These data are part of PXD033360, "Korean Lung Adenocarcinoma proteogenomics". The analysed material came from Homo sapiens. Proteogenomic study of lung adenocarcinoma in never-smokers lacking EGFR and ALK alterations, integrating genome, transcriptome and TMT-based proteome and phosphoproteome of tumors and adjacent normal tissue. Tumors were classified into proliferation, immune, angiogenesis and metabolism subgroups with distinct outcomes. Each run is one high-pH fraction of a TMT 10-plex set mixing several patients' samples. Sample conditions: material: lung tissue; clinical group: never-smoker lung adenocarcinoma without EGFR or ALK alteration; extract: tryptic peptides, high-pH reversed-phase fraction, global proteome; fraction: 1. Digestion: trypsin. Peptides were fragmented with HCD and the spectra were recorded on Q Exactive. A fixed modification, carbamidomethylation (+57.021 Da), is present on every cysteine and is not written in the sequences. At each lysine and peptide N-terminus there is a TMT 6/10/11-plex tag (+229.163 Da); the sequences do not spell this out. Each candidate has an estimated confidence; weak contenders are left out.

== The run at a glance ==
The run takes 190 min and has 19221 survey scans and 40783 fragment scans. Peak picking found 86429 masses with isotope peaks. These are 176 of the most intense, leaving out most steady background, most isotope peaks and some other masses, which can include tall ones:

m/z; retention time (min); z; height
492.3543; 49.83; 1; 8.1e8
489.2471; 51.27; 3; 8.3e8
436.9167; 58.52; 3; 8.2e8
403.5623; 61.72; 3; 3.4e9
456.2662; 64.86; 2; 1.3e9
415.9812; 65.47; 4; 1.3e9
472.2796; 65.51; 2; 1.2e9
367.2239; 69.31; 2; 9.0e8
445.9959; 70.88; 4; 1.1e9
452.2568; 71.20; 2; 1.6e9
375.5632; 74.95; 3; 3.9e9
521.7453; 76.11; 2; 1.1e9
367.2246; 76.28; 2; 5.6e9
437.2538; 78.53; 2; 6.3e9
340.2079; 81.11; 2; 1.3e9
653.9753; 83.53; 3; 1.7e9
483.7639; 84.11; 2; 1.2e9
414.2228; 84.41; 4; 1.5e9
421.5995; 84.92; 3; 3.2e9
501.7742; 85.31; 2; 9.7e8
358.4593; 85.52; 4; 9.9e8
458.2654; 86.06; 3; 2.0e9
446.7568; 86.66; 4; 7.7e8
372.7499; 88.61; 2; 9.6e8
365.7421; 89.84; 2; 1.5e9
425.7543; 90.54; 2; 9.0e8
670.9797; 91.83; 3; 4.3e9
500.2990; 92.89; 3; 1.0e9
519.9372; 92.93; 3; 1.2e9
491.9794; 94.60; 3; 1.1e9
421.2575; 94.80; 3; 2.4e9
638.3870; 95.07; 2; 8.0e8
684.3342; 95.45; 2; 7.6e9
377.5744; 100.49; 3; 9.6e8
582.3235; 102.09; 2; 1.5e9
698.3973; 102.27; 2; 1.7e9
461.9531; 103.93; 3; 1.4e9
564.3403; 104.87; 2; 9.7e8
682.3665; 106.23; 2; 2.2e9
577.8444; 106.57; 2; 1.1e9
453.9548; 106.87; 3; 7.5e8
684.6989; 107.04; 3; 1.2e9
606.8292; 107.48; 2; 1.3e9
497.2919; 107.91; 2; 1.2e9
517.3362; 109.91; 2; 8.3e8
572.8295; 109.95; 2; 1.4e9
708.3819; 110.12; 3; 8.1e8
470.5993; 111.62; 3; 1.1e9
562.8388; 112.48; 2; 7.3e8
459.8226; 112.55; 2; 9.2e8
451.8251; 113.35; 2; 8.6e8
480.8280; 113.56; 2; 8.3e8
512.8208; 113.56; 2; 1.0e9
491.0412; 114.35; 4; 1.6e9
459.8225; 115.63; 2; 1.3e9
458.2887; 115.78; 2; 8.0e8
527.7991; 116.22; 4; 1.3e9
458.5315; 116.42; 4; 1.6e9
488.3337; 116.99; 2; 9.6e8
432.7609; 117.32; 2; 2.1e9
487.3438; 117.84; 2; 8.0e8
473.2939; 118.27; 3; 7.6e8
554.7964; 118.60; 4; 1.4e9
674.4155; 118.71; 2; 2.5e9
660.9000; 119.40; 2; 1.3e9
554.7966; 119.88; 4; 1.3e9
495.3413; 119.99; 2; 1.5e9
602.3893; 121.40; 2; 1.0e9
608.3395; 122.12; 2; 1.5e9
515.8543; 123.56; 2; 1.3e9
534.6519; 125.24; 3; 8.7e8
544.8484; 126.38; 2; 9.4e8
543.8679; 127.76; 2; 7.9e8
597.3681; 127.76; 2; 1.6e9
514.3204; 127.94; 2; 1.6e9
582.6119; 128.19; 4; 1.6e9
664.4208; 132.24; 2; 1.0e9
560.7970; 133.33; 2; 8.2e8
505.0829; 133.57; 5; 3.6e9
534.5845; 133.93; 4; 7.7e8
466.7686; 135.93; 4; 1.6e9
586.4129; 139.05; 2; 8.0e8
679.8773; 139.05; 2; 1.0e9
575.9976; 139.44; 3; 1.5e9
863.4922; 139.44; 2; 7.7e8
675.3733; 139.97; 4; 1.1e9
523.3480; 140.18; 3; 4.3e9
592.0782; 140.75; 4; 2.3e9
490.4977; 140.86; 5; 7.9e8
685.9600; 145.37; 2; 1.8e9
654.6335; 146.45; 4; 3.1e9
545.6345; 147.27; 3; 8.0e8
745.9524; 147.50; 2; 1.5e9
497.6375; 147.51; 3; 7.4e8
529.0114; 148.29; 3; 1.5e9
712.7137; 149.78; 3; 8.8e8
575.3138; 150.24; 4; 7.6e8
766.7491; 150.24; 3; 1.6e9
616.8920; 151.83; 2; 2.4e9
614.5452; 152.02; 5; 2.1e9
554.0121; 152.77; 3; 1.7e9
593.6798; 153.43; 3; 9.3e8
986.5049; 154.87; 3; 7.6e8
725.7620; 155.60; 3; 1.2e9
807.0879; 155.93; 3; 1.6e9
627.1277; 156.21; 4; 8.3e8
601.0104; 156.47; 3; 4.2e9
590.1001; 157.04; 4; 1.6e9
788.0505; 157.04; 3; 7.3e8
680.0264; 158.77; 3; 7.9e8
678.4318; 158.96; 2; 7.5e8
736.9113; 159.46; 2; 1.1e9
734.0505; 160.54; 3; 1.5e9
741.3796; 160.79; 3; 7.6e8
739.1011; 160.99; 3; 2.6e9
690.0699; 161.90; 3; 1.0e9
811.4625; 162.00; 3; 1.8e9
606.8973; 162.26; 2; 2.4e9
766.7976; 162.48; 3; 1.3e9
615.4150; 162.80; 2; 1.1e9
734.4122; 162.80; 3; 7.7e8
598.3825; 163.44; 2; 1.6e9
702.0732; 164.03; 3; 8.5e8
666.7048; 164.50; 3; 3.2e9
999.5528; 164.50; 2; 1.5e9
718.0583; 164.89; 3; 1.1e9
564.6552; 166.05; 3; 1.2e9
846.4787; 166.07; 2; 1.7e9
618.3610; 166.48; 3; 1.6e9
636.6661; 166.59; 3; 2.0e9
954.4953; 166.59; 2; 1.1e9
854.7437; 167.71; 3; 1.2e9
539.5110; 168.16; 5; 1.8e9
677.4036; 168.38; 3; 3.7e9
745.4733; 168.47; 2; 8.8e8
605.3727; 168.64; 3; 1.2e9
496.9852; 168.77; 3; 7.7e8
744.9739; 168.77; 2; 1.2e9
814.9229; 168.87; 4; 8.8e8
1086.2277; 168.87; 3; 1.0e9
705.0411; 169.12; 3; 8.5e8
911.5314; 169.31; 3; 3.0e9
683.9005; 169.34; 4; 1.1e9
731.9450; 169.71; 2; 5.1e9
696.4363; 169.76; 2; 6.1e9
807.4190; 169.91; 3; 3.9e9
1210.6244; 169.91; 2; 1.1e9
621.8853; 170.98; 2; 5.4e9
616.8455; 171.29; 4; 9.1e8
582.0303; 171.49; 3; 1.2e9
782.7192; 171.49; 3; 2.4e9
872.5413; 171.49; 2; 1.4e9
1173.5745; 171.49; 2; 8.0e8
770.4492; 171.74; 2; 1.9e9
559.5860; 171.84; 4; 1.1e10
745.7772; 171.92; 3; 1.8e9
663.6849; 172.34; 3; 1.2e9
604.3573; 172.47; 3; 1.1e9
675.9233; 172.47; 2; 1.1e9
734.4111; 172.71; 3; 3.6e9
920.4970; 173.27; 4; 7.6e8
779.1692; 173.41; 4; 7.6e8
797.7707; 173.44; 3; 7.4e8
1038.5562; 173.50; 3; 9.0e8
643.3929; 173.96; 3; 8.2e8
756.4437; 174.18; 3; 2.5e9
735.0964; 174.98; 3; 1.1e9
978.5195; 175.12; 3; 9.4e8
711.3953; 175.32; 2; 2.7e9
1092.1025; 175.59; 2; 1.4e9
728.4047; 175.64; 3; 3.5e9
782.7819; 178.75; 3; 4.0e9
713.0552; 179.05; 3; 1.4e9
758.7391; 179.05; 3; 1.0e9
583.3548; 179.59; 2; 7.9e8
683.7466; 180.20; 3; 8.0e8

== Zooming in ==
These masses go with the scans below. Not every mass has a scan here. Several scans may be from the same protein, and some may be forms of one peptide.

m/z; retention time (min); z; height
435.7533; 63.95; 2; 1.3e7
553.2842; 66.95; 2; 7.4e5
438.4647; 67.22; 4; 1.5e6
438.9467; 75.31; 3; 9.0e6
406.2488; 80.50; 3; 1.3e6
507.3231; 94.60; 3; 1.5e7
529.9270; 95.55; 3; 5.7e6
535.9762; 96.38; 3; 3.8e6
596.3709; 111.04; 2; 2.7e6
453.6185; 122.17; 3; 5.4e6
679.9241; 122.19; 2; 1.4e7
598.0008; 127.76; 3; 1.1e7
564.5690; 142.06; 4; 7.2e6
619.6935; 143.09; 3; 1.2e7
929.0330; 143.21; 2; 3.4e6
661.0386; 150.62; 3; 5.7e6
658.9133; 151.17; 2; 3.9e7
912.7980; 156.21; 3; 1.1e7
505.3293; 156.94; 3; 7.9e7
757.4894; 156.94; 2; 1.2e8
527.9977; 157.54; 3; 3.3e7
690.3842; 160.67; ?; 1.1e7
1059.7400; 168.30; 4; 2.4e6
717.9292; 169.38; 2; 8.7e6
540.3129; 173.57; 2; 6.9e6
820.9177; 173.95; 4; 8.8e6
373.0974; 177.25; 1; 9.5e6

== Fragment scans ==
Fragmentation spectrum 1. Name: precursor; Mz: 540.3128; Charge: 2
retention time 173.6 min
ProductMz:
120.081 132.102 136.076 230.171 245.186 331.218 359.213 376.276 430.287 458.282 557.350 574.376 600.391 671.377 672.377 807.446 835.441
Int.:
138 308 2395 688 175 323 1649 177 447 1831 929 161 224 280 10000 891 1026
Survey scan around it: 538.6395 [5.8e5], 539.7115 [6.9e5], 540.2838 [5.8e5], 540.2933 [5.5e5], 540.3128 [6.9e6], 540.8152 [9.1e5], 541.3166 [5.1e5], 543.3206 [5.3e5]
Interpretation: EVVDYII (0.99)
Source protein: Trifunctional enzyme subunit beta, mitochondrial (HADHB, P55084)
Marked peaks:
672.377: b4+
136.076: Imm-Y
458.282: b2+
359.213: b1+
835.441: b5+
557.350: b3+
807.446: a5+
230.171: intact tag
430.287: a2+
331.218: a1+
132.102: y1+
245.186: y2+

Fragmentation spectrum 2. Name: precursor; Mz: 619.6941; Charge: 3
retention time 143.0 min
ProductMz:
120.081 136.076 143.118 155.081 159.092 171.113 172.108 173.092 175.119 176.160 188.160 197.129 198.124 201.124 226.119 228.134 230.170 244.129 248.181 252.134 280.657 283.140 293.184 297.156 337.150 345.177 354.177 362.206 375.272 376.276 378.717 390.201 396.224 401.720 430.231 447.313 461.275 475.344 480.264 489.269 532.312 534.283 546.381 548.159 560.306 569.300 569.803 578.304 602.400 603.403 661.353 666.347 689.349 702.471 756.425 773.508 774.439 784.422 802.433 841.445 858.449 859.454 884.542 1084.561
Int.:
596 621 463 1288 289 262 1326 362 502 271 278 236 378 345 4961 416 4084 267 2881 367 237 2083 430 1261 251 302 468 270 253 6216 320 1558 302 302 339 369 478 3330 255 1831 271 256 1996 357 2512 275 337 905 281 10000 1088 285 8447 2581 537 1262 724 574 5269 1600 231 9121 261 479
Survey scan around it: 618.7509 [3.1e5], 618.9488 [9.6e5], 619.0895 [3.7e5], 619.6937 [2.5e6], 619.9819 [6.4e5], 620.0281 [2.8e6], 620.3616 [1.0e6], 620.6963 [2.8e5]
Interpretation: CVAELGPQAVGAVK (0.99)
Source protein: Secretoglobin family 3A member 1 (SCGB3A1, Q96QR1)
Marked peaks:
603.403: y4+
859.454: b6+
689.349: b4+
376.276: y1+
802.433: b5+
226.119: internal PQ
230.170: intact tag
475.344: y2+
702.471: y5+
560.306: b3+
283.140: internal GPQ
546.381: y3+
489.269: b2+
841.445: b6-H2O+
390.201: b1+
155.081: internal GP
773.508: y6+
297.156: internal PQA
661.353: a4+
774.439: a5+
784.422: b5-H2O+
1084.561: b8+
461.275: a2+
354.177: internal GPQA
143.118: internal VA-CO
228.134: internal AVG
198.124: internal PQ-CO
396.224: internal LGPQ
532.312: a3+
362.206: a1+
171.113: internal VA
884.542: y7-NH3+

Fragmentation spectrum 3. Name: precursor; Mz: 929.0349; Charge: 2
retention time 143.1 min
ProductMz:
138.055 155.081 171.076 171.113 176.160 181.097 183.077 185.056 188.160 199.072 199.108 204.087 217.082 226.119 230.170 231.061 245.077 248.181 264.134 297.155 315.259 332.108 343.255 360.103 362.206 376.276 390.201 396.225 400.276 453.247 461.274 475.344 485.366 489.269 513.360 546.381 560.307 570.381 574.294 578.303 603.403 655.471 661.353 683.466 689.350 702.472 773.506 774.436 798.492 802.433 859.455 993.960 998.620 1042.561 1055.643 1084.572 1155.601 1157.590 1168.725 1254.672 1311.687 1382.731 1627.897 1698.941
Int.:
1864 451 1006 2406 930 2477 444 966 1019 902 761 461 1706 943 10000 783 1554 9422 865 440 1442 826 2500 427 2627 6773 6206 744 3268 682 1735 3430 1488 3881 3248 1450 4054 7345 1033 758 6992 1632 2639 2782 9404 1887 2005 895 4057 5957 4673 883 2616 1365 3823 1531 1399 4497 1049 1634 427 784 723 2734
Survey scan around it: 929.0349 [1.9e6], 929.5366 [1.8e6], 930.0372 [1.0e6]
Same neutral mass as scan 2, in a different charge state and at about the same time. Recurring here: scan 2's b6+, b8+, y1+, y2+, y3+, y4+, y5+ and y6+.
Interpretation: CVAELGPQAVGAVK (0.99)
Source protein: Secretoglobin family 3A member 1 (SCGB3A1, Q96QR1)
Marked peaks:
230.170: intact tag
689.350: b4+
603.403: y4+
376.276: y1+
390.201: b1+
802.433: b5+
859.455: b6+
560.307: b3+
489.269: b2+
1055.643: y9+
475.344: y2+
661.353: a4+
362.206: a1+
998.620: y8+
171.113: internal VA
773.506: y6+
702.472: y5+
461.274: a2+
1254.672: b10+
1084.572: b8+
546.381: y3+
1155.601: b9+
1168.725: y10+
226.119: internal PQ
774.436: a5+
1382.731: b12+
396.225: internal LGPQ
453.247: internal PQAVG
155.081: internal GP
297.155: internal PQA
1311.687: b11+

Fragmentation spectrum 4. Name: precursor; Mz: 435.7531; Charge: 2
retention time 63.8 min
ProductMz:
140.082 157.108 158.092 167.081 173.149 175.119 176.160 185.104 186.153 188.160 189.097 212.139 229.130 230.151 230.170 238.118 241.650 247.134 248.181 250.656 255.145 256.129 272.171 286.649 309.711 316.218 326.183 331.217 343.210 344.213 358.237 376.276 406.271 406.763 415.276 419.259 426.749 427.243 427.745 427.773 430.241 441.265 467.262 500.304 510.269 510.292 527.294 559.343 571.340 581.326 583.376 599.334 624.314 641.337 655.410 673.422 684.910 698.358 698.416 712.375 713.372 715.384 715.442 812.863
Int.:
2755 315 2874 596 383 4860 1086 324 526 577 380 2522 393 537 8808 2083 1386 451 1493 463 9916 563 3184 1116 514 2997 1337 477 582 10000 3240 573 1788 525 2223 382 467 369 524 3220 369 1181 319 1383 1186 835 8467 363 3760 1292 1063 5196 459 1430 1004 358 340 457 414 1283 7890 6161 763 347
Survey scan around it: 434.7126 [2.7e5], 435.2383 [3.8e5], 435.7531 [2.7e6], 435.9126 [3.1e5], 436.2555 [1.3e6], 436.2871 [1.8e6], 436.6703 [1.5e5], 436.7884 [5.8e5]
Interpretation: GGPSAPR (0.95)
Source protein: PILR alpha-associated neural protein (PIANP, Q8IYJ0)
Marked peaks:
344.213: b2+
255.145: y2-NH3+
230.170: intact tag
527.294: y5+
599.334: b5+
175.119: y1+
571.340: a5+
272.171: y2+
316.218: a2+
158.092: y1-NH3+
238.118: internal PSA-H2O
326.183: y3-NH3+
581.326: b5-H2O+
510.269: y5-NH3+
441.265: b3+
510.292: b4-H2O+
343.210: y3+
256.129: internal PSA
426.749: precursor-H2O++
427.243: precursor-NH3++
430.241: y4+
157.108: y1-H2O+

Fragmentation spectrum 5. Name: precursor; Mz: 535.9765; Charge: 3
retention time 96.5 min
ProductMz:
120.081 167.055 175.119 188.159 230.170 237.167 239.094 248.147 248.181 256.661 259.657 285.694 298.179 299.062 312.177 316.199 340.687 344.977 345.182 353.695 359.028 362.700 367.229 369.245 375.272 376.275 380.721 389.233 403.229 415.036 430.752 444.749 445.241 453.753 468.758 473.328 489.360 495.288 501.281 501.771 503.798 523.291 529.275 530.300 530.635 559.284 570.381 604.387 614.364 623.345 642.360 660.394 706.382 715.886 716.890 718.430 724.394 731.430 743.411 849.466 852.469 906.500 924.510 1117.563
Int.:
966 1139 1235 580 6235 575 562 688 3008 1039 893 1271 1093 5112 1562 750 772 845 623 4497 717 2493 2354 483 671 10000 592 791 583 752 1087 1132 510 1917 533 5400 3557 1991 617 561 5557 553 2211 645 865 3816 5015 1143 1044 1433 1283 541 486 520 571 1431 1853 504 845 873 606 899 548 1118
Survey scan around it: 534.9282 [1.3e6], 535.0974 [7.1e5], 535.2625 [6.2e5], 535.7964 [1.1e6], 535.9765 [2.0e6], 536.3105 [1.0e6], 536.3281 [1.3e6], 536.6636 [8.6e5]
Interpretation: RCLTQNDLK (0.99)
Source protein: Rho-associated protein kinase 2 (ROCK2, O75116)
Marked peaks:
376.275: y1+
230.170: intact tag
559.284: b7++
489.360: y2+
529.275: b2-NH3+
718.430: y4+
642.360: b3-NH3+
604.387: y3+
444.749: b5++
1117.563: b7+
530.635: precursor-NH3+++ isotope
743.411: b4-NH3+
530.300: precursor-NH3+++
380.721: b4++
501.771: b6++
Probably co-isolated: HQQTVTIPPK (3+), giving y2+ 473.328, b2+ 495.288, y3+ 570.381, b3+ 623.345, b4+ 724.394, b6+ 924.510

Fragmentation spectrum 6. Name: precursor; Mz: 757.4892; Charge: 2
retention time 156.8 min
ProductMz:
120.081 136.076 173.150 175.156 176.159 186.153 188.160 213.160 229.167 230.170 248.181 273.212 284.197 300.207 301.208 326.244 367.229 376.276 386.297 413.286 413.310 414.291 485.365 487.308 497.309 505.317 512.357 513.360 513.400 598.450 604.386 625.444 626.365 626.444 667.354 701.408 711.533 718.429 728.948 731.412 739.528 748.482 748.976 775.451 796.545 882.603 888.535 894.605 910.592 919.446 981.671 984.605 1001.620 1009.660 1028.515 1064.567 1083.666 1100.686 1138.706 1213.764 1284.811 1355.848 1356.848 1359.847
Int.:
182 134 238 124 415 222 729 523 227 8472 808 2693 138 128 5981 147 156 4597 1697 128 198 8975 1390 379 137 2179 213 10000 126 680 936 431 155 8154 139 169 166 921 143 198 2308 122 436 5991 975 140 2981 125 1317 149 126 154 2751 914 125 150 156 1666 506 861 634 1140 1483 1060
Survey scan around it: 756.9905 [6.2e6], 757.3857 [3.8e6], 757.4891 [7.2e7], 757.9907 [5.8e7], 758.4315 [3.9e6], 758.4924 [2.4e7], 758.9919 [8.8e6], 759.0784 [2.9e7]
Interpretation: ALVLIGNVEK (0.99)
Source protein: Long-chain-fatty-acid--CoA ligase 5 (ACSL5, Q9ULC5)
Marked peaks:
513.360: b3+
414.291: b2+
230.170: intact tag
626.444: b4+
775.451: y5+
301.208: b1+
376.276: y1+
888.535: y6+
1001.620: y7+
273.212: a1+
739.528: b5+
505.317: y2+
386.297: a2+
1100.686: y8+
485.365: a3+
910.592: b7+
796.545: b6+
604.386: y3+
718.429: y4+
1009.660: b8+
1213.764: y9+
598.450: a4+
213.160: internal LV
1138.706: b9+
748.976: precursor-NH3++
487.308: y2-H2O+
701.408: y4-NH3+
711.533: a5+
1083.666: y8-NH3+
326.244: internal LVL
882.603: a7+
284.197: internal LIG
981.671: a8+
748.482: precursor-H2O++

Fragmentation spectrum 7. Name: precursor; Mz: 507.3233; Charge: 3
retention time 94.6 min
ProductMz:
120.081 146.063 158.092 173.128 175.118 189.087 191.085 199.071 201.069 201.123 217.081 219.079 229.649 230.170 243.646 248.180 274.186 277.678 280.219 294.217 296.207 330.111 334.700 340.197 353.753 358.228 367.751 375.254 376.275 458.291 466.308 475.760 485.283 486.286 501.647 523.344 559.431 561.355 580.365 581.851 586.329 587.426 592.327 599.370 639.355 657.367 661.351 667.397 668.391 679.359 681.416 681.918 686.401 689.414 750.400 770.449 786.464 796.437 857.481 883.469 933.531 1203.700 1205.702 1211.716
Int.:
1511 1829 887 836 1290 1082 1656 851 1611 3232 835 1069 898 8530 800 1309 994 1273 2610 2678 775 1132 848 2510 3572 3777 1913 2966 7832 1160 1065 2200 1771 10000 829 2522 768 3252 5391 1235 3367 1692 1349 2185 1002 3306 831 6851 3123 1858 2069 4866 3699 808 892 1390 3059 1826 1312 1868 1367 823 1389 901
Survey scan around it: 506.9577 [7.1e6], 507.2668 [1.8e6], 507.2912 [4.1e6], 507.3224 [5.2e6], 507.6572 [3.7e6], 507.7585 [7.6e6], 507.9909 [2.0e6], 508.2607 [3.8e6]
Interpretation: KFPQGQK (0.99)
Source protein: Antiviral innate immune response receptor RIG-I (RIGI, O95786)
Marked peaks:
230.170: intact tag
376.275: y1+
561.355: y3+
786.464: y5+
294.217: b1++
367.751: b2++
587.426: b1+
120.081: Imm-F
933.531: y6+
501.647: precursor-NH3+++
689.414: y4+
559.431: a1+

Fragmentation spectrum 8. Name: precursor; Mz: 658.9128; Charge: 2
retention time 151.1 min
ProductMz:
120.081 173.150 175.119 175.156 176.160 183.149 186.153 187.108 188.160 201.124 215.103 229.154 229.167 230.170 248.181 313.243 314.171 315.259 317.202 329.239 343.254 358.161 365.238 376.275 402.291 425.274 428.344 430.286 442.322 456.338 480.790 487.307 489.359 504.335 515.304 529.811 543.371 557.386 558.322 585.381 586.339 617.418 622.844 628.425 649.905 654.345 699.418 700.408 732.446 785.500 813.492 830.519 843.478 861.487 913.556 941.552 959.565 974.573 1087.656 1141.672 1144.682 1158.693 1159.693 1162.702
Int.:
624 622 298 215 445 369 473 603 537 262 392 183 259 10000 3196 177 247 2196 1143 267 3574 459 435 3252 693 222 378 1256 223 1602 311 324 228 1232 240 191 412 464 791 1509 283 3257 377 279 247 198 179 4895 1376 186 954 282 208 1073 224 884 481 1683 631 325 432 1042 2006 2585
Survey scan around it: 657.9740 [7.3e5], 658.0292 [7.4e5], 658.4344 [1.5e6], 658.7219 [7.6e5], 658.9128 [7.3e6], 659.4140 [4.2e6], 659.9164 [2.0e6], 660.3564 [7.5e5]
Interpretation: LLEDLQK (0.45); ILEDLQK (0.45); other (0.10)
Mass alone cannot separate the I and L versions.
Source protein: Long-chain-fatty-acid--CoA ligase 5 (ACSL5, Q9ULC5) (or a close relative)
Marked peaks for the leading candidate:
230.170: intact tag
700.408: b4+
343.254: b1+
617.418: y3+
376.275: y1+
315.259: a1+
974.573: y6+
456.338: b2+
585.381: b3+
732.446: y4+
504.335: y2+
861.487: y5+
813.492: b5+
941.552: b6+
557.386: a3+
358.161: internal LED
428.344: a2+
487.307: y2-NH3+
649.905: precursor-H2O++
913.556: a6+
843.478: y5-H2O+
785.500: a5+

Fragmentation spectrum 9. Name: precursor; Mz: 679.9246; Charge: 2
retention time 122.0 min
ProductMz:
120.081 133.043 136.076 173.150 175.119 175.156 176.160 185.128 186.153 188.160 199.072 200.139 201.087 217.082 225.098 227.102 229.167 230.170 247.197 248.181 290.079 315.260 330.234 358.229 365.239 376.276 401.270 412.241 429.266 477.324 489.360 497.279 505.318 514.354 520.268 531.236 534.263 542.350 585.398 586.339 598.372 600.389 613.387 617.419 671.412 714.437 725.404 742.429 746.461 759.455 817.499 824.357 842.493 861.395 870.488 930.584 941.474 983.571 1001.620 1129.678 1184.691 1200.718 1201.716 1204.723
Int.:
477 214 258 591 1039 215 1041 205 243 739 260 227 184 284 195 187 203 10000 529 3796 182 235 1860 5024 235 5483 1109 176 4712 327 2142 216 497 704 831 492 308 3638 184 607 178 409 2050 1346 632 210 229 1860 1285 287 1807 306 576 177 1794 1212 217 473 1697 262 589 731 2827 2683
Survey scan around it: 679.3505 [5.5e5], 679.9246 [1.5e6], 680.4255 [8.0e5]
Interpretation: QALAEQLK (0.99)
Source protein: E3 UFM1-protein ligase 1 (UFL1, O94874)
Marked peaks:
230.170: intact tag
376.276: y1+
358.229: b1+
429.266: b2+
542.350: b3+
489.360: y2+
613.387: b4+
330.234: a1+
742.429: b5+
817.499: y5+
870.488: b6+
1001.620: y7+
617.419: y3+
746.461: y4+
930.584: y6+
401.270: a2+
514.354: a3+
671.412: precursor-NH3++
842.493: a6+
983.571: b7+
600.389: y3-NH3+
725.404: b5-NH3+
714.437: a5+
185.128: internal AL
201.087: internal AE
412.241: b2-NH3+

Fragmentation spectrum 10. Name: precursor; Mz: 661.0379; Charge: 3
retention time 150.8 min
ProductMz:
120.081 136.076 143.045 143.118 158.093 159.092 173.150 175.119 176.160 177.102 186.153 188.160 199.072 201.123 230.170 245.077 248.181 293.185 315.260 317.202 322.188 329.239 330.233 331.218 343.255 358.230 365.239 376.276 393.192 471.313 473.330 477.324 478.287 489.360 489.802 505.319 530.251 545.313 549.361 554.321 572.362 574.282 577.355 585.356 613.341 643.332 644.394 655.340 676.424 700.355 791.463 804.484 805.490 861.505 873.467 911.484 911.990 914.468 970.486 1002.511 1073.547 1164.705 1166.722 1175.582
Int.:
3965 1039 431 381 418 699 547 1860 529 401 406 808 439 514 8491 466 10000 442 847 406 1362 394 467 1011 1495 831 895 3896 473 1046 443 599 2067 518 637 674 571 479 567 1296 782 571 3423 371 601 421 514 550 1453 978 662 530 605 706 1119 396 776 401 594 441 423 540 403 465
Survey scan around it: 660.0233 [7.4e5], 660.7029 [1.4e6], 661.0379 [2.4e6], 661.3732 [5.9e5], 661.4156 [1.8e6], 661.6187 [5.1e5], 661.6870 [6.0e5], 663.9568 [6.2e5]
Interpretation: LQTWDEAVFREK at M+1 (0.99)
Source protein: Antiviral innate immune response receptor RIG-I (RIGI, O95786)
Marked peaks:
230.170: intact tag
120.081: Imm-F
376.276: y1+
343.255: b1+
554.321: y7++
873.467: b5+
471.313: b2+
315.260: a1+
572.362: b3+
159.092: Imm-W
505.319: y2+
791.463: y4-NH3+
489.802: y6++
644.394: y3-NH3+
545.313: y7-H2O++
1002.511: b6+
1073.547: b7+

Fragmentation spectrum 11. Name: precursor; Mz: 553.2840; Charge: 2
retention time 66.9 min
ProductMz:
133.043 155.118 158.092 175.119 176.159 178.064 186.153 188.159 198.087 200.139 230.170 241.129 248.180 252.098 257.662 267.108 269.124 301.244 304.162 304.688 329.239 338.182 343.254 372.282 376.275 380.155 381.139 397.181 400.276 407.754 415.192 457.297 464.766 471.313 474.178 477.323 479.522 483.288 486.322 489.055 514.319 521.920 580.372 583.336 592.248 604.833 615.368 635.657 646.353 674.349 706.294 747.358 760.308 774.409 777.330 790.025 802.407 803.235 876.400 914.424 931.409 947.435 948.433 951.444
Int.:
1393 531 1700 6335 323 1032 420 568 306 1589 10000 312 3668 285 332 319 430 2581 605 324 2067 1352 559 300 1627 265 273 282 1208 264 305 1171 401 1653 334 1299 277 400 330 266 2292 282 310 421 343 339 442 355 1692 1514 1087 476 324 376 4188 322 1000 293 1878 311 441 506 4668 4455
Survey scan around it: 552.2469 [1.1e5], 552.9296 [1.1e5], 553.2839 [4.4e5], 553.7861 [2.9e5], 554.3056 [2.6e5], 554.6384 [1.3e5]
Interpretation: VAGGCQER (0.99)
Source protein: Nischarin (NISCH, Q9Y2I1)
Marked peaks:
230.170: intact tag
175.119: y1+
777.330: y7+
301.244: a1+
514.319: b4+
329.239: b1+
158.092: y1-NH3+
646.353: a5+
674.349: b5+
133.043: Imm-C(cam)
400.276: b2+
457.297: b3+
706.294: y6+
802.407: b6+
304.162: y2+
774.409: a6+
592.248: y4+
486.322: a4+
760.308: y7-NH3+
914.424: b7-NH3+
415.192: y3-NH3+
372.282: a2+

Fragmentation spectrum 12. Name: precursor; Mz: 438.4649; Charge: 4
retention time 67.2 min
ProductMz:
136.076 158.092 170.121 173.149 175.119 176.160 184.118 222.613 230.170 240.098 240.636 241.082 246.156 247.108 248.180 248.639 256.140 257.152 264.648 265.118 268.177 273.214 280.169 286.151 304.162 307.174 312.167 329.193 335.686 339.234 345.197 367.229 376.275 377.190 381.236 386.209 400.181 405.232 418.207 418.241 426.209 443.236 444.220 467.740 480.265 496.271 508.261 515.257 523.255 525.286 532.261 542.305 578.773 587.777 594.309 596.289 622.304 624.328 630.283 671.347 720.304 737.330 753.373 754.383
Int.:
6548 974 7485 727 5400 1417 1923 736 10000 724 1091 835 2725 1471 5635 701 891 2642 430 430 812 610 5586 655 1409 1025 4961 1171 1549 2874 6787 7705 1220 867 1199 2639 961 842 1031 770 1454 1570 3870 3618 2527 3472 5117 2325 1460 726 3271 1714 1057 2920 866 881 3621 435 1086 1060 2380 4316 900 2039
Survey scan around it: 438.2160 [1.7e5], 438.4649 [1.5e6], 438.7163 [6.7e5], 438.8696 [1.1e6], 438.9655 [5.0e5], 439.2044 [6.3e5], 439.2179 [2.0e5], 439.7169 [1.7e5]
Interpretation: HEQEYM[Oxidation]EVRER (0.99)
Source protein: Transmembrane emp24 domain-containing protein 2 (TMED2, Q15363)
Marked peaks:
230.170: intact tag
367.229: b1+
136.076: Imm-Y
280.169: y4++
175.119: y1+
496.271: b2+
339.234: a1+
386.209: y6-CH4SO++
184.118: b1++
542.305: y4-NH3+
443.236: y3-NH3+
335.686: y5-H2O++
304.162: y2+
671.347: y5-NH3+
418.207: y6++
158.092: y1-NH3+
753.373: b4+
377.190: b4++
248.639: b2++
286.151: y2-H2O+
624.328: b3+

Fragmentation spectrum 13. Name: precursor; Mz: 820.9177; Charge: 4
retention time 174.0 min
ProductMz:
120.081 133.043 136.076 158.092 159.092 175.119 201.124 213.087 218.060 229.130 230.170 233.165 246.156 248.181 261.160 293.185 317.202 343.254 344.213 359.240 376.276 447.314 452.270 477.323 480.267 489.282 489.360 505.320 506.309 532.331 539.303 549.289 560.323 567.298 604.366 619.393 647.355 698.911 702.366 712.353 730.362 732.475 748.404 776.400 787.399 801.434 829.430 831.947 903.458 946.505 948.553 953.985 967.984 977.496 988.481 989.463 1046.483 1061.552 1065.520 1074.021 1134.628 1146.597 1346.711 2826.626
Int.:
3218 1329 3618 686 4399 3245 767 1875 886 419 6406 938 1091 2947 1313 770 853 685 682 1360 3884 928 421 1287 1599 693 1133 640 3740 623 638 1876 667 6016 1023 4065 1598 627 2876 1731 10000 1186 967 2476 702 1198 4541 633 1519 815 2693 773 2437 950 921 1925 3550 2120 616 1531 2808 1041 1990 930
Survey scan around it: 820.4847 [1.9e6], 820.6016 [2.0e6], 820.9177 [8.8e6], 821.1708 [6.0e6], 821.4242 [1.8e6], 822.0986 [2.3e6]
Interpretation: SYSYVCGISSKDEPDWESLIFLAR (0.99)
Source protein: GMP synthase [glutamine-hydrolyzing] (GMPS, P49915)
Marked peaks:
730.362: b4+
230.170: intact tag
567.298: b3+
829.430: b5+
159.092: Imm-W
619.393: y5+
506.309: y4+
136.076: Imm-Y
1046.483: b7+
175.119: y1+
120.081: Imm-F
702.366: a4+
1134.628: y9+
948.553: y8+
967.984: b13++
1061.552: y16++
1346.711: y11+
989.463: b6+
549.289: b3-H2O+
213.087: internal PD
712.353: b4-H2O+
480.267: b2+
647.355: internal SSKD
1074.021: b15++
903.458: b12++
359.240: y3+
133.043: Imm-C(cam)
261.160: internal IF
801.434: a5+
732.475: y6+
246.156: y2+
233.165: internal IF-CO
218.060: internal CG
317.202: b1+
201.124: internal IS
489.282: y4-NH3+
158.092: y1-NH3+
560.323: internal SKD
539.303: a3+
532.331: internal SSK
1065.520: b15-NH3++
452.270: a2+
229.130: y2-NH3+

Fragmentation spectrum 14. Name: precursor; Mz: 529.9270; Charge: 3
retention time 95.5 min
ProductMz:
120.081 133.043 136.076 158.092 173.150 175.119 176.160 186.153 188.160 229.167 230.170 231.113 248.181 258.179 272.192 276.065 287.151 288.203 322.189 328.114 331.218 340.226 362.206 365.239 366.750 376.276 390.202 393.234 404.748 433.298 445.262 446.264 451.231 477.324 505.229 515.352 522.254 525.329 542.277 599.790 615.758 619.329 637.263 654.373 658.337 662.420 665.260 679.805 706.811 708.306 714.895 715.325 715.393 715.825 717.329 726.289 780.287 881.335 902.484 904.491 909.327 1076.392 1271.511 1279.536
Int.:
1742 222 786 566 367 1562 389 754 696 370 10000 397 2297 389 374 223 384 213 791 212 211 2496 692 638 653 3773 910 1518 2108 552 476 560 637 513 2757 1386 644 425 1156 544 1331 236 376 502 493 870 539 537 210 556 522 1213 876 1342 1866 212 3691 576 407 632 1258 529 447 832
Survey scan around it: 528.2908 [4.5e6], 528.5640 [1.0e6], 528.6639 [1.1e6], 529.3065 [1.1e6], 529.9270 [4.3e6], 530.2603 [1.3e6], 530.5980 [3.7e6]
Interpretation: CDCDEFRK (0.99)
Source protein: Small nuclear ribonucleoprotein-associated proteins B and B' (SNRPB, P14678) (or a close relative)
Marked peaks:
230.170: intact tag
376.276: y1+
780.287: b4+
505.229: b2+
340.226: y3++
404.748: y4++
120.081: Imm-F
515.352: y2-NH3+
909.327: b5+
542.277: y6++
390.202: b1+
662.420: y3-NH3+
362.206: a1+
881.335: a5+
599.790: y7++
665.260: b3+
258.179: y2-NH3++
637.263: a3+
133.043: Imm-C(cam)

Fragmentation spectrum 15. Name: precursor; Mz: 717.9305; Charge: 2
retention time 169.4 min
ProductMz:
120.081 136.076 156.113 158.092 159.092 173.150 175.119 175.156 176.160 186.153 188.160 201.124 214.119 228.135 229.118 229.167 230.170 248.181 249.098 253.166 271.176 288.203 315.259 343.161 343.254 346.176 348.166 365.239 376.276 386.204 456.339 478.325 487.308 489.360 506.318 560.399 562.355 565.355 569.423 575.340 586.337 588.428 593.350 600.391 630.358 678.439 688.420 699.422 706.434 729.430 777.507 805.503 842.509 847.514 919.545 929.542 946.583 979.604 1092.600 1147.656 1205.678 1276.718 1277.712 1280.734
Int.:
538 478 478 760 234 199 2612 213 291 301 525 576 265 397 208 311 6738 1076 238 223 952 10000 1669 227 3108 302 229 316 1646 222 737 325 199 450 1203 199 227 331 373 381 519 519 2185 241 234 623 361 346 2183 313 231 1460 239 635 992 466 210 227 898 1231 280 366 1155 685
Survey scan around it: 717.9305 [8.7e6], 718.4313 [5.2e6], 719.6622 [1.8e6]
Interpretation: LYSLVNLDLR (0.99)
Source protein: Nischarin (NISCH, Q9Y2I1)
Marked peaks:
288.203: y2+
230.170: intact tag
343.254: b1+
175.119: y1+
593.350: b3+
706.434: b4+
315.259: a1+
805.503: b5+
1147.656: b8+
506.318: b2+
919.545: b6+
271.176: y2-NH3+
1092.600: y9+
158.092: y1-NH3+
678.439: a4+
201.124: internal SL
136.076: Imm-Y
929.542: y8+
228.135: internal NL
575.340: b3-H2O+
688.420: b4-H2O+
565.355: a3+
478.325: a2+
729.430: y6+
214.119: internal VN
842.509: y7+
630.358: y5+
777.507: a5+
343.161: internal NLD
386.204: y3-NH3+
229.118: internal LD

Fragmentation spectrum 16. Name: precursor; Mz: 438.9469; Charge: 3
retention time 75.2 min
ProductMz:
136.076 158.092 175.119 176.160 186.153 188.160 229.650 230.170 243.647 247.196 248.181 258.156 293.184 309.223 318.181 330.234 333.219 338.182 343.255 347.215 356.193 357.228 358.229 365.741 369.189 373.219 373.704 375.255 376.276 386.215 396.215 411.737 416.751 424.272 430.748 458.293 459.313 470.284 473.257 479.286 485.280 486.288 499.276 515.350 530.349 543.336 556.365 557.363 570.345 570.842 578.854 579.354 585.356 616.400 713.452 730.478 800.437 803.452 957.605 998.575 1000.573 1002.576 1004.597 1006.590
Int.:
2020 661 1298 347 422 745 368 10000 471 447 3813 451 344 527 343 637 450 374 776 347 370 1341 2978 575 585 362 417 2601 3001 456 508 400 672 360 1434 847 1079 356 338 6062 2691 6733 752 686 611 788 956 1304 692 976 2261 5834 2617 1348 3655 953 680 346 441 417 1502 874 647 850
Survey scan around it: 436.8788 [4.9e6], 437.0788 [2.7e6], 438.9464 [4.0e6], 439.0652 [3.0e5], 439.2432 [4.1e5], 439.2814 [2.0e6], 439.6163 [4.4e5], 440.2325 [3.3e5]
Interpretation: QQVPTRK (0.85); other (0.15)
Source protein: Translation initiation factor eIF2B subunit delta (EIF2B4, Q9UI10)
Marked peaks:
230.170: intact tag
486.288: b2+
713.452: y4-NH3+
376.276: y1+
358.229: b1+
585.356: b3+
616.400: y3-NH3+
357.228: y4-NH3++
557.363: a3+
730.478: y4+
458.293: a2+
515.350: y2-NH3+
330.234: a1+
365.741: y4++
957.605: y6+
470.284: b6++

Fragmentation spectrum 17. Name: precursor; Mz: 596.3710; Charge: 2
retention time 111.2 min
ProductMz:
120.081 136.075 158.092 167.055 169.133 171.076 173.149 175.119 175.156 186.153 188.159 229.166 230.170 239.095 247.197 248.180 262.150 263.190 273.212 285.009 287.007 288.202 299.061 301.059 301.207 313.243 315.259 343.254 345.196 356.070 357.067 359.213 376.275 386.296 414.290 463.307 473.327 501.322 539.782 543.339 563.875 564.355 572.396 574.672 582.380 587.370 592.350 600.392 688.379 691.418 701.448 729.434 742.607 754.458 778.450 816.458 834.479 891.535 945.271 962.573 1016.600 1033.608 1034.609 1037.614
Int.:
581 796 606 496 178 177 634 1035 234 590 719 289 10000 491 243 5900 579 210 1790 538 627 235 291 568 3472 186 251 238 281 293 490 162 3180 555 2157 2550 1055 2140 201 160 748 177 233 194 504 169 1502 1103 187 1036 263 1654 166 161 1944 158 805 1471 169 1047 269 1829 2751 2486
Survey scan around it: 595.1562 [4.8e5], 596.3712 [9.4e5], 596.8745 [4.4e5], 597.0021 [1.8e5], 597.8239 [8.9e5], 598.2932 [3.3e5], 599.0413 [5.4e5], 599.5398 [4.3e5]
Interpretation: ALSVESK (0.99)
Source protein: Integrator complex subunit 7 (INTS7, Q9NVH2)
Marked peaks:
230.170: intact tag
301.207: b1+
376.275: y1+
463.307: y2+
414.290: b2+
501.322: b3+
778.450: y5+
273.212: a1+
729.434: b5+
592.350: y3+
891.535: y6+
600.392: b4+
473.327: a3+
691.418: y4+
386.296: a2+
582.380: b4-H2O+
572.396: a4+
587.370: precursor-H2O++
816.458: b6+

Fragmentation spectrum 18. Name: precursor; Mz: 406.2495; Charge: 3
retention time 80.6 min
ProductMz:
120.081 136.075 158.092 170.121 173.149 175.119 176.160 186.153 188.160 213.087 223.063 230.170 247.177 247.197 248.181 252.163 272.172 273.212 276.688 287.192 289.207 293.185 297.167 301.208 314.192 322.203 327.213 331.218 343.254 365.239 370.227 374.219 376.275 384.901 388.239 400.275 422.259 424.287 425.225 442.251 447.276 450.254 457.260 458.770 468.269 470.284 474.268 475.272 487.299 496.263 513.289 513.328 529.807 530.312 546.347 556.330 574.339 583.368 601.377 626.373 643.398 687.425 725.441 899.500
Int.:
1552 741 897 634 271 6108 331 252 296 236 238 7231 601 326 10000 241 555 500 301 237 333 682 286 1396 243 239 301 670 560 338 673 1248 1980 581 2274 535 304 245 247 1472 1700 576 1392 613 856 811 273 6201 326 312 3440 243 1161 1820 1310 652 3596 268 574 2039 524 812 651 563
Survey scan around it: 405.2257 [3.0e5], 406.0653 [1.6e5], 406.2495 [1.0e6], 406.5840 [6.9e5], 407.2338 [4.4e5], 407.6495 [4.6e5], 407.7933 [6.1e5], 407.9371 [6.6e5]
Interpretation: ASSVLAQRR (0.99)
Source protein: Etoposide-induced protein 2.4 homolog (EI24, O14681)
Marked peaks:
230.170: intact tag
475.272: b3+
175.119: y1+
574.339: b4+
513.289: y4-NH3+
388.239: b2+
626.373: y5-NH3+
530.312: y4+
447.276: a3+
442.251: y3-NH3+
301.208: b1+
457.260: b3-H2O+
546.347: a4+
158.092: y1-NH3+
687.425: b5+
370.227: b2-H2O+
331.218: y2+
556.330: b4-H2O+
725.441: y6-NH3+
458.770: y8++
450.254: y8-NH3++
899.500: y8-NH3+
643.398: y5+
273.212: a1+
314.192: y2-NH3+
322.203: y5++

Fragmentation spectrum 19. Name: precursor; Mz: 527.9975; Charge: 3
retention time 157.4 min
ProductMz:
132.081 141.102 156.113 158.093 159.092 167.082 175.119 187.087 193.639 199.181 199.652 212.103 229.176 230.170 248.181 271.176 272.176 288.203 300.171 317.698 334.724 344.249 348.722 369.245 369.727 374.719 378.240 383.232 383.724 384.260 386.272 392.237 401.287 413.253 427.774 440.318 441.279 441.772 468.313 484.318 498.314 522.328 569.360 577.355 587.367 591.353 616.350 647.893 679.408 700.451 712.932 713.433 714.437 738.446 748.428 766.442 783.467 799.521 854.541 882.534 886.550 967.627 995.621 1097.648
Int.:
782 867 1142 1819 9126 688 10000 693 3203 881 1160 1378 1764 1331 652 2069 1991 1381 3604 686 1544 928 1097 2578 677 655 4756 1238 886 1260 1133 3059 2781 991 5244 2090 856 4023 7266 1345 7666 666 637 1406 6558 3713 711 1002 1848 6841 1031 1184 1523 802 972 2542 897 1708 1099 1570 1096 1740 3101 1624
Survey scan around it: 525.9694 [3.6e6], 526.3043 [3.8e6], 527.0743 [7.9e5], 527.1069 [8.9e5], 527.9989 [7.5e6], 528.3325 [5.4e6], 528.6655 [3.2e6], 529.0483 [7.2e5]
Interpretation: RVPNSVLWLLR (0.99)
Source protein: UDP-N-acetylglucosamine--peptide N-acetylglucosaminyltransferase 110 kDa subunit (OGT, O15294)
Marked peaks:
175.119: y1+
159.092: Imm-W
498.314: b7++
468.313: b2-NH3+
700.451: y5+
587.367: y4+
441.772: b6++
591.353: b8++
300.171: internal LW
193.639: b1++
995.621: b7+
392.237: b5++
401.287: y3+
766.442: b5-NH3+
271.176: y2-NH3+
272.176: internal LW-CO
679.408: b4-NH3+
158.093: y1-NH3+
967.627: a7+
799.521: y6+
1097.648: y9+
882.534: b6+
288.203: y2+
212.103: internal PN
230.170: intact tag
384.260: y3-NH3+
383.232: b5-H2O++
386.272: b1+
854.541: a6+
348.722: b4++
886.550: y7+
647.893: b9++
413.253: internal LWL
783.467: b5+
383.724: b5-NH3++
569.360: y4-H2O+

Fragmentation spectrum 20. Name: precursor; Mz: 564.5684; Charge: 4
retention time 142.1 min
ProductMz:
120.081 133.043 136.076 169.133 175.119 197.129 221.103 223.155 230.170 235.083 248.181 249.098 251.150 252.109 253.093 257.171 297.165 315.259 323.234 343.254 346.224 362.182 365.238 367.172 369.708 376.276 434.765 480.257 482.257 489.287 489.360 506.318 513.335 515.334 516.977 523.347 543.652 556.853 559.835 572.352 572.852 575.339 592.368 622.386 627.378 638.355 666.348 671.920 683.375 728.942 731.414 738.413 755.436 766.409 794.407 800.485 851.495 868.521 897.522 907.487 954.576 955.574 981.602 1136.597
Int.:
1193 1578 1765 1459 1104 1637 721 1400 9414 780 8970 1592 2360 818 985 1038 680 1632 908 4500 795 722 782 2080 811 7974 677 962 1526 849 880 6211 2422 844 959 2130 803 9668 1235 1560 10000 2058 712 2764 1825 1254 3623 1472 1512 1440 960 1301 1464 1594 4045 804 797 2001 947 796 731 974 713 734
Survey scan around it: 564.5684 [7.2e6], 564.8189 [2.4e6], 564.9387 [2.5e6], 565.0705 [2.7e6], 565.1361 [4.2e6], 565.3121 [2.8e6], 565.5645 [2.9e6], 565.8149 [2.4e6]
Interpretation: IYCQITQHLLQNHK at M+1 (0.99)
Source protein: cGMP-inhibited 3',5'-cyclic phosphodiesterase 3A (PDE3A, Q14432)
Marked peaks:
230.170: intact tag
376.276: y1+
506.318: b2+
343.254: b1+
794.407: b4+
666.348: b3+
513.335: y2+
367.172: internal TQH
868.521: y5+
627.378: y3+
136.076: Imm-Y
315.259: a1+
766.409: a4+
133.043: Imm-C(cam)
755.436: y4+
738.413: y4-NH3+
638.355: a3+
559.835: y7++
257.171: y2++
480.257: internal ITQH
369.708: y4-NH3++
851.495: y5-NH3+
907.487: b5+
1136.597: b7+
981.602: y6+
434.765: y5++

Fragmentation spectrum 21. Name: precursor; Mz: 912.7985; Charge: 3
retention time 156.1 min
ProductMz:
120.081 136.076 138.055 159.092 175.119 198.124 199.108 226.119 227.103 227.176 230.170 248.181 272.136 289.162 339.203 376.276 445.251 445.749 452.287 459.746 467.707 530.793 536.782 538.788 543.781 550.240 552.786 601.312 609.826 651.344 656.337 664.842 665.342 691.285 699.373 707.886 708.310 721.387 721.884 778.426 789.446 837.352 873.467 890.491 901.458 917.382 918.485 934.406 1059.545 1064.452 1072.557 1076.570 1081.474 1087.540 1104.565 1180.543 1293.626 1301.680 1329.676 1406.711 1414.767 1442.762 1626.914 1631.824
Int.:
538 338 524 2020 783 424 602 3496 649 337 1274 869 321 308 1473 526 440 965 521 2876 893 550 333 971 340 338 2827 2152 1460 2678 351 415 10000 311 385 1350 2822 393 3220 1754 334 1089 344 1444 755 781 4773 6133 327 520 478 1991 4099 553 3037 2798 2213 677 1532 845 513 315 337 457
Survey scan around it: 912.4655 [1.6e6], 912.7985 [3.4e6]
Interpretation: RTTSGGEWPQILVFPEGTCTNR at M+1 (0.99)
Source protein: Lysophosphatidylcholine acyltransferase 2 (LPCAT2, Q7L5N7)
Marked peaks:
665.342: b10++
934.406: y8+
918.485: b7+
1081.474: y9+
226.119: internal PQ
721.884: b11++
1104.565: b8+
459.746: b7++
552.786: b8++
708.310: y6+
1180.543: y10+
1293.626: y11+
601.312: b9++
159.092: Imm-W
1076.570: a8+
778.426: b12++
1329.676: b10+
339.203: internal PQI
890.491: a7+
230.170: intact tag
837.352: y7+
467.707: y8++
1406.711: y12+
175.119: y1+
917.382: y8-NH3+
901.458: b7-NH3+
1301.680: a10+
227.103: internal PE
199.108: internal PE-CO
1087.540: b8-NH3+
120.081: Imm-F
452.287: internal PQIL
1064.452: y9-NH3+
1414.767: a11+
1631.824: y14+
198.124: internal PQ-CO
656.337: b10-H2O++
543.781: b8-H2O++
550.240: y4+
227.176: internal IL
789.446: b6+
272.136: y2-NH3+
1442.762: b11+
691.285: y6-NH3+
289.162: y2+

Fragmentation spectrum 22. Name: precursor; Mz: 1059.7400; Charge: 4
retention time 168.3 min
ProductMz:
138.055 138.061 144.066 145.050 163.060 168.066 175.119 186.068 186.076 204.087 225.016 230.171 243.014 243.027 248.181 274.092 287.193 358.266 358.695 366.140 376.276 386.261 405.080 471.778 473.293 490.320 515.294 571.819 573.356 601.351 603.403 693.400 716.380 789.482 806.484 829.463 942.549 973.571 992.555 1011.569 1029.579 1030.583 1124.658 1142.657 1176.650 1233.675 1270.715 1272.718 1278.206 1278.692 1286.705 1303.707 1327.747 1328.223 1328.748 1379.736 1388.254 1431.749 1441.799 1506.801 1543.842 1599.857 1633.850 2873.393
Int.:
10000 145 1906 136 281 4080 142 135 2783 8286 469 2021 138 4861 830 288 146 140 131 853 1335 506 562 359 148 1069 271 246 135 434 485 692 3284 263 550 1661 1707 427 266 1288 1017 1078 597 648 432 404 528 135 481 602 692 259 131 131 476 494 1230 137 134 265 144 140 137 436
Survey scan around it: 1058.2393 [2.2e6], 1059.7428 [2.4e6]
Interpretation: not identified

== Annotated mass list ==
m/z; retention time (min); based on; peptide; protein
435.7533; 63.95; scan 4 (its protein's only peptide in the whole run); GGPSAPR; PIANP (rests on one peptide)
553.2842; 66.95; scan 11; VAGGCQER; NISCH
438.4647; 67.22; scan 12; HEQEYM[Oxidation]EVRER; TMED2
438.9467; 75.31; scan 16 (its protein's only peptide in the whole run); QQVPTRK; EIF2B4 (rests on one peptide)
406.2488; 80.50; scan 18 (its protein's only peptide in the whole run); ASSVLAQRR; EI24 (rests on one peptide)
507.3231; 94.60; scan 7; KFPQGQK; RIGI
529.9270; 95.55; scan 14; CDCDEFRK; SNRPB (or a close relative)
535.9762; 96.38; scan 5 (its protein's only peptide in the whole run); RCLTQNDLK; ROCK2 (rests on one peptide)
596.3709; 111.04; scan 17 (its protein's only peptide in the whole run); ALSVESK; INTS7 (rests on one peptide)
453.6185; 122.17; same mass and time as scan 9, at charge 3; QALAEQLK; UFL1
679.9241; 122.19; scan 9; QALAEQLK; UFL1
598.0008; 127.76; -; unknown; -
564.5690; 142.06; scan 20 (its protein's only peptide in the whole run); IYCQITQHLLQNHK at M+1; PDE3A (rests on one peptide)
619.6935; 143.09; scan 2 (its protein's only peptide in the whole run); CVAELGPQAVGAVK; SCGB3A1 (rests on one peptide)
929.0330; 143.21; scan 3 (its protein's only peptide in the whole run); CVAELGPQAVGAVK; SCGB3A1 (rests on one peptide)
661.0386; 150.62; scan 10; LQTWDEAVFREK at M+1; RIGI
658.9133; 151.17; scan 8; LLEDLQK (I or L uncertain); ACSL5 (or a close relative)
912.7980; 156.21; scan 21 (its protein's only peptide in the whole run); RTTSGGEWPQILVFPEGTCTNR at M+1; LPCAT2 (rests on one peptide)
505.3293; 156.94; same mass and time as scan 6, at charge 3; ALVLIGNVEK; ACSL5
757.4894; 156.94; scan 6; ALVLIGNVEK; ACSL5
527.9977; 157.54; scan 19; RVPNSVLWLLR; OGT
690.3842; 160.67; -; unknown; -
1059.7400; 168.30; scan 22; unknown; -
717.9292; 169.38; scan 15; LYSLVNLDLR; NISCH
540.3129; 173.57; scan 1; EVVDYII; HADHB
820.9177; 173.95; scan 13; SYSYVCGISSKDEPDWESLIFLAR; GMPS
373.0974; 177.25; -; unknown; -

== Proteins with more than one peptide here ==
- Scans 6 and 8: 2 peptides of Long-chain-fatty-acid--CoA ligase 5 (ACSL5, Q9ULC5). These scans cover residues 191-200 and 619-625 of its 683 residues. 1 of the peptides could also come from a close relative.
- Scans 7 and 10: 2 peptides of Antiviral innate immune response receptor RIG-I (RIGI, O95786). These scans cover residues 284-290 and 768-779 of its 925 residues.
- Scans 11 and 15: 2 peptides of Nischarin (NISCH, Q9Y2I1). These scans cover residues 376-385 and 844-851 of its 1504 residues.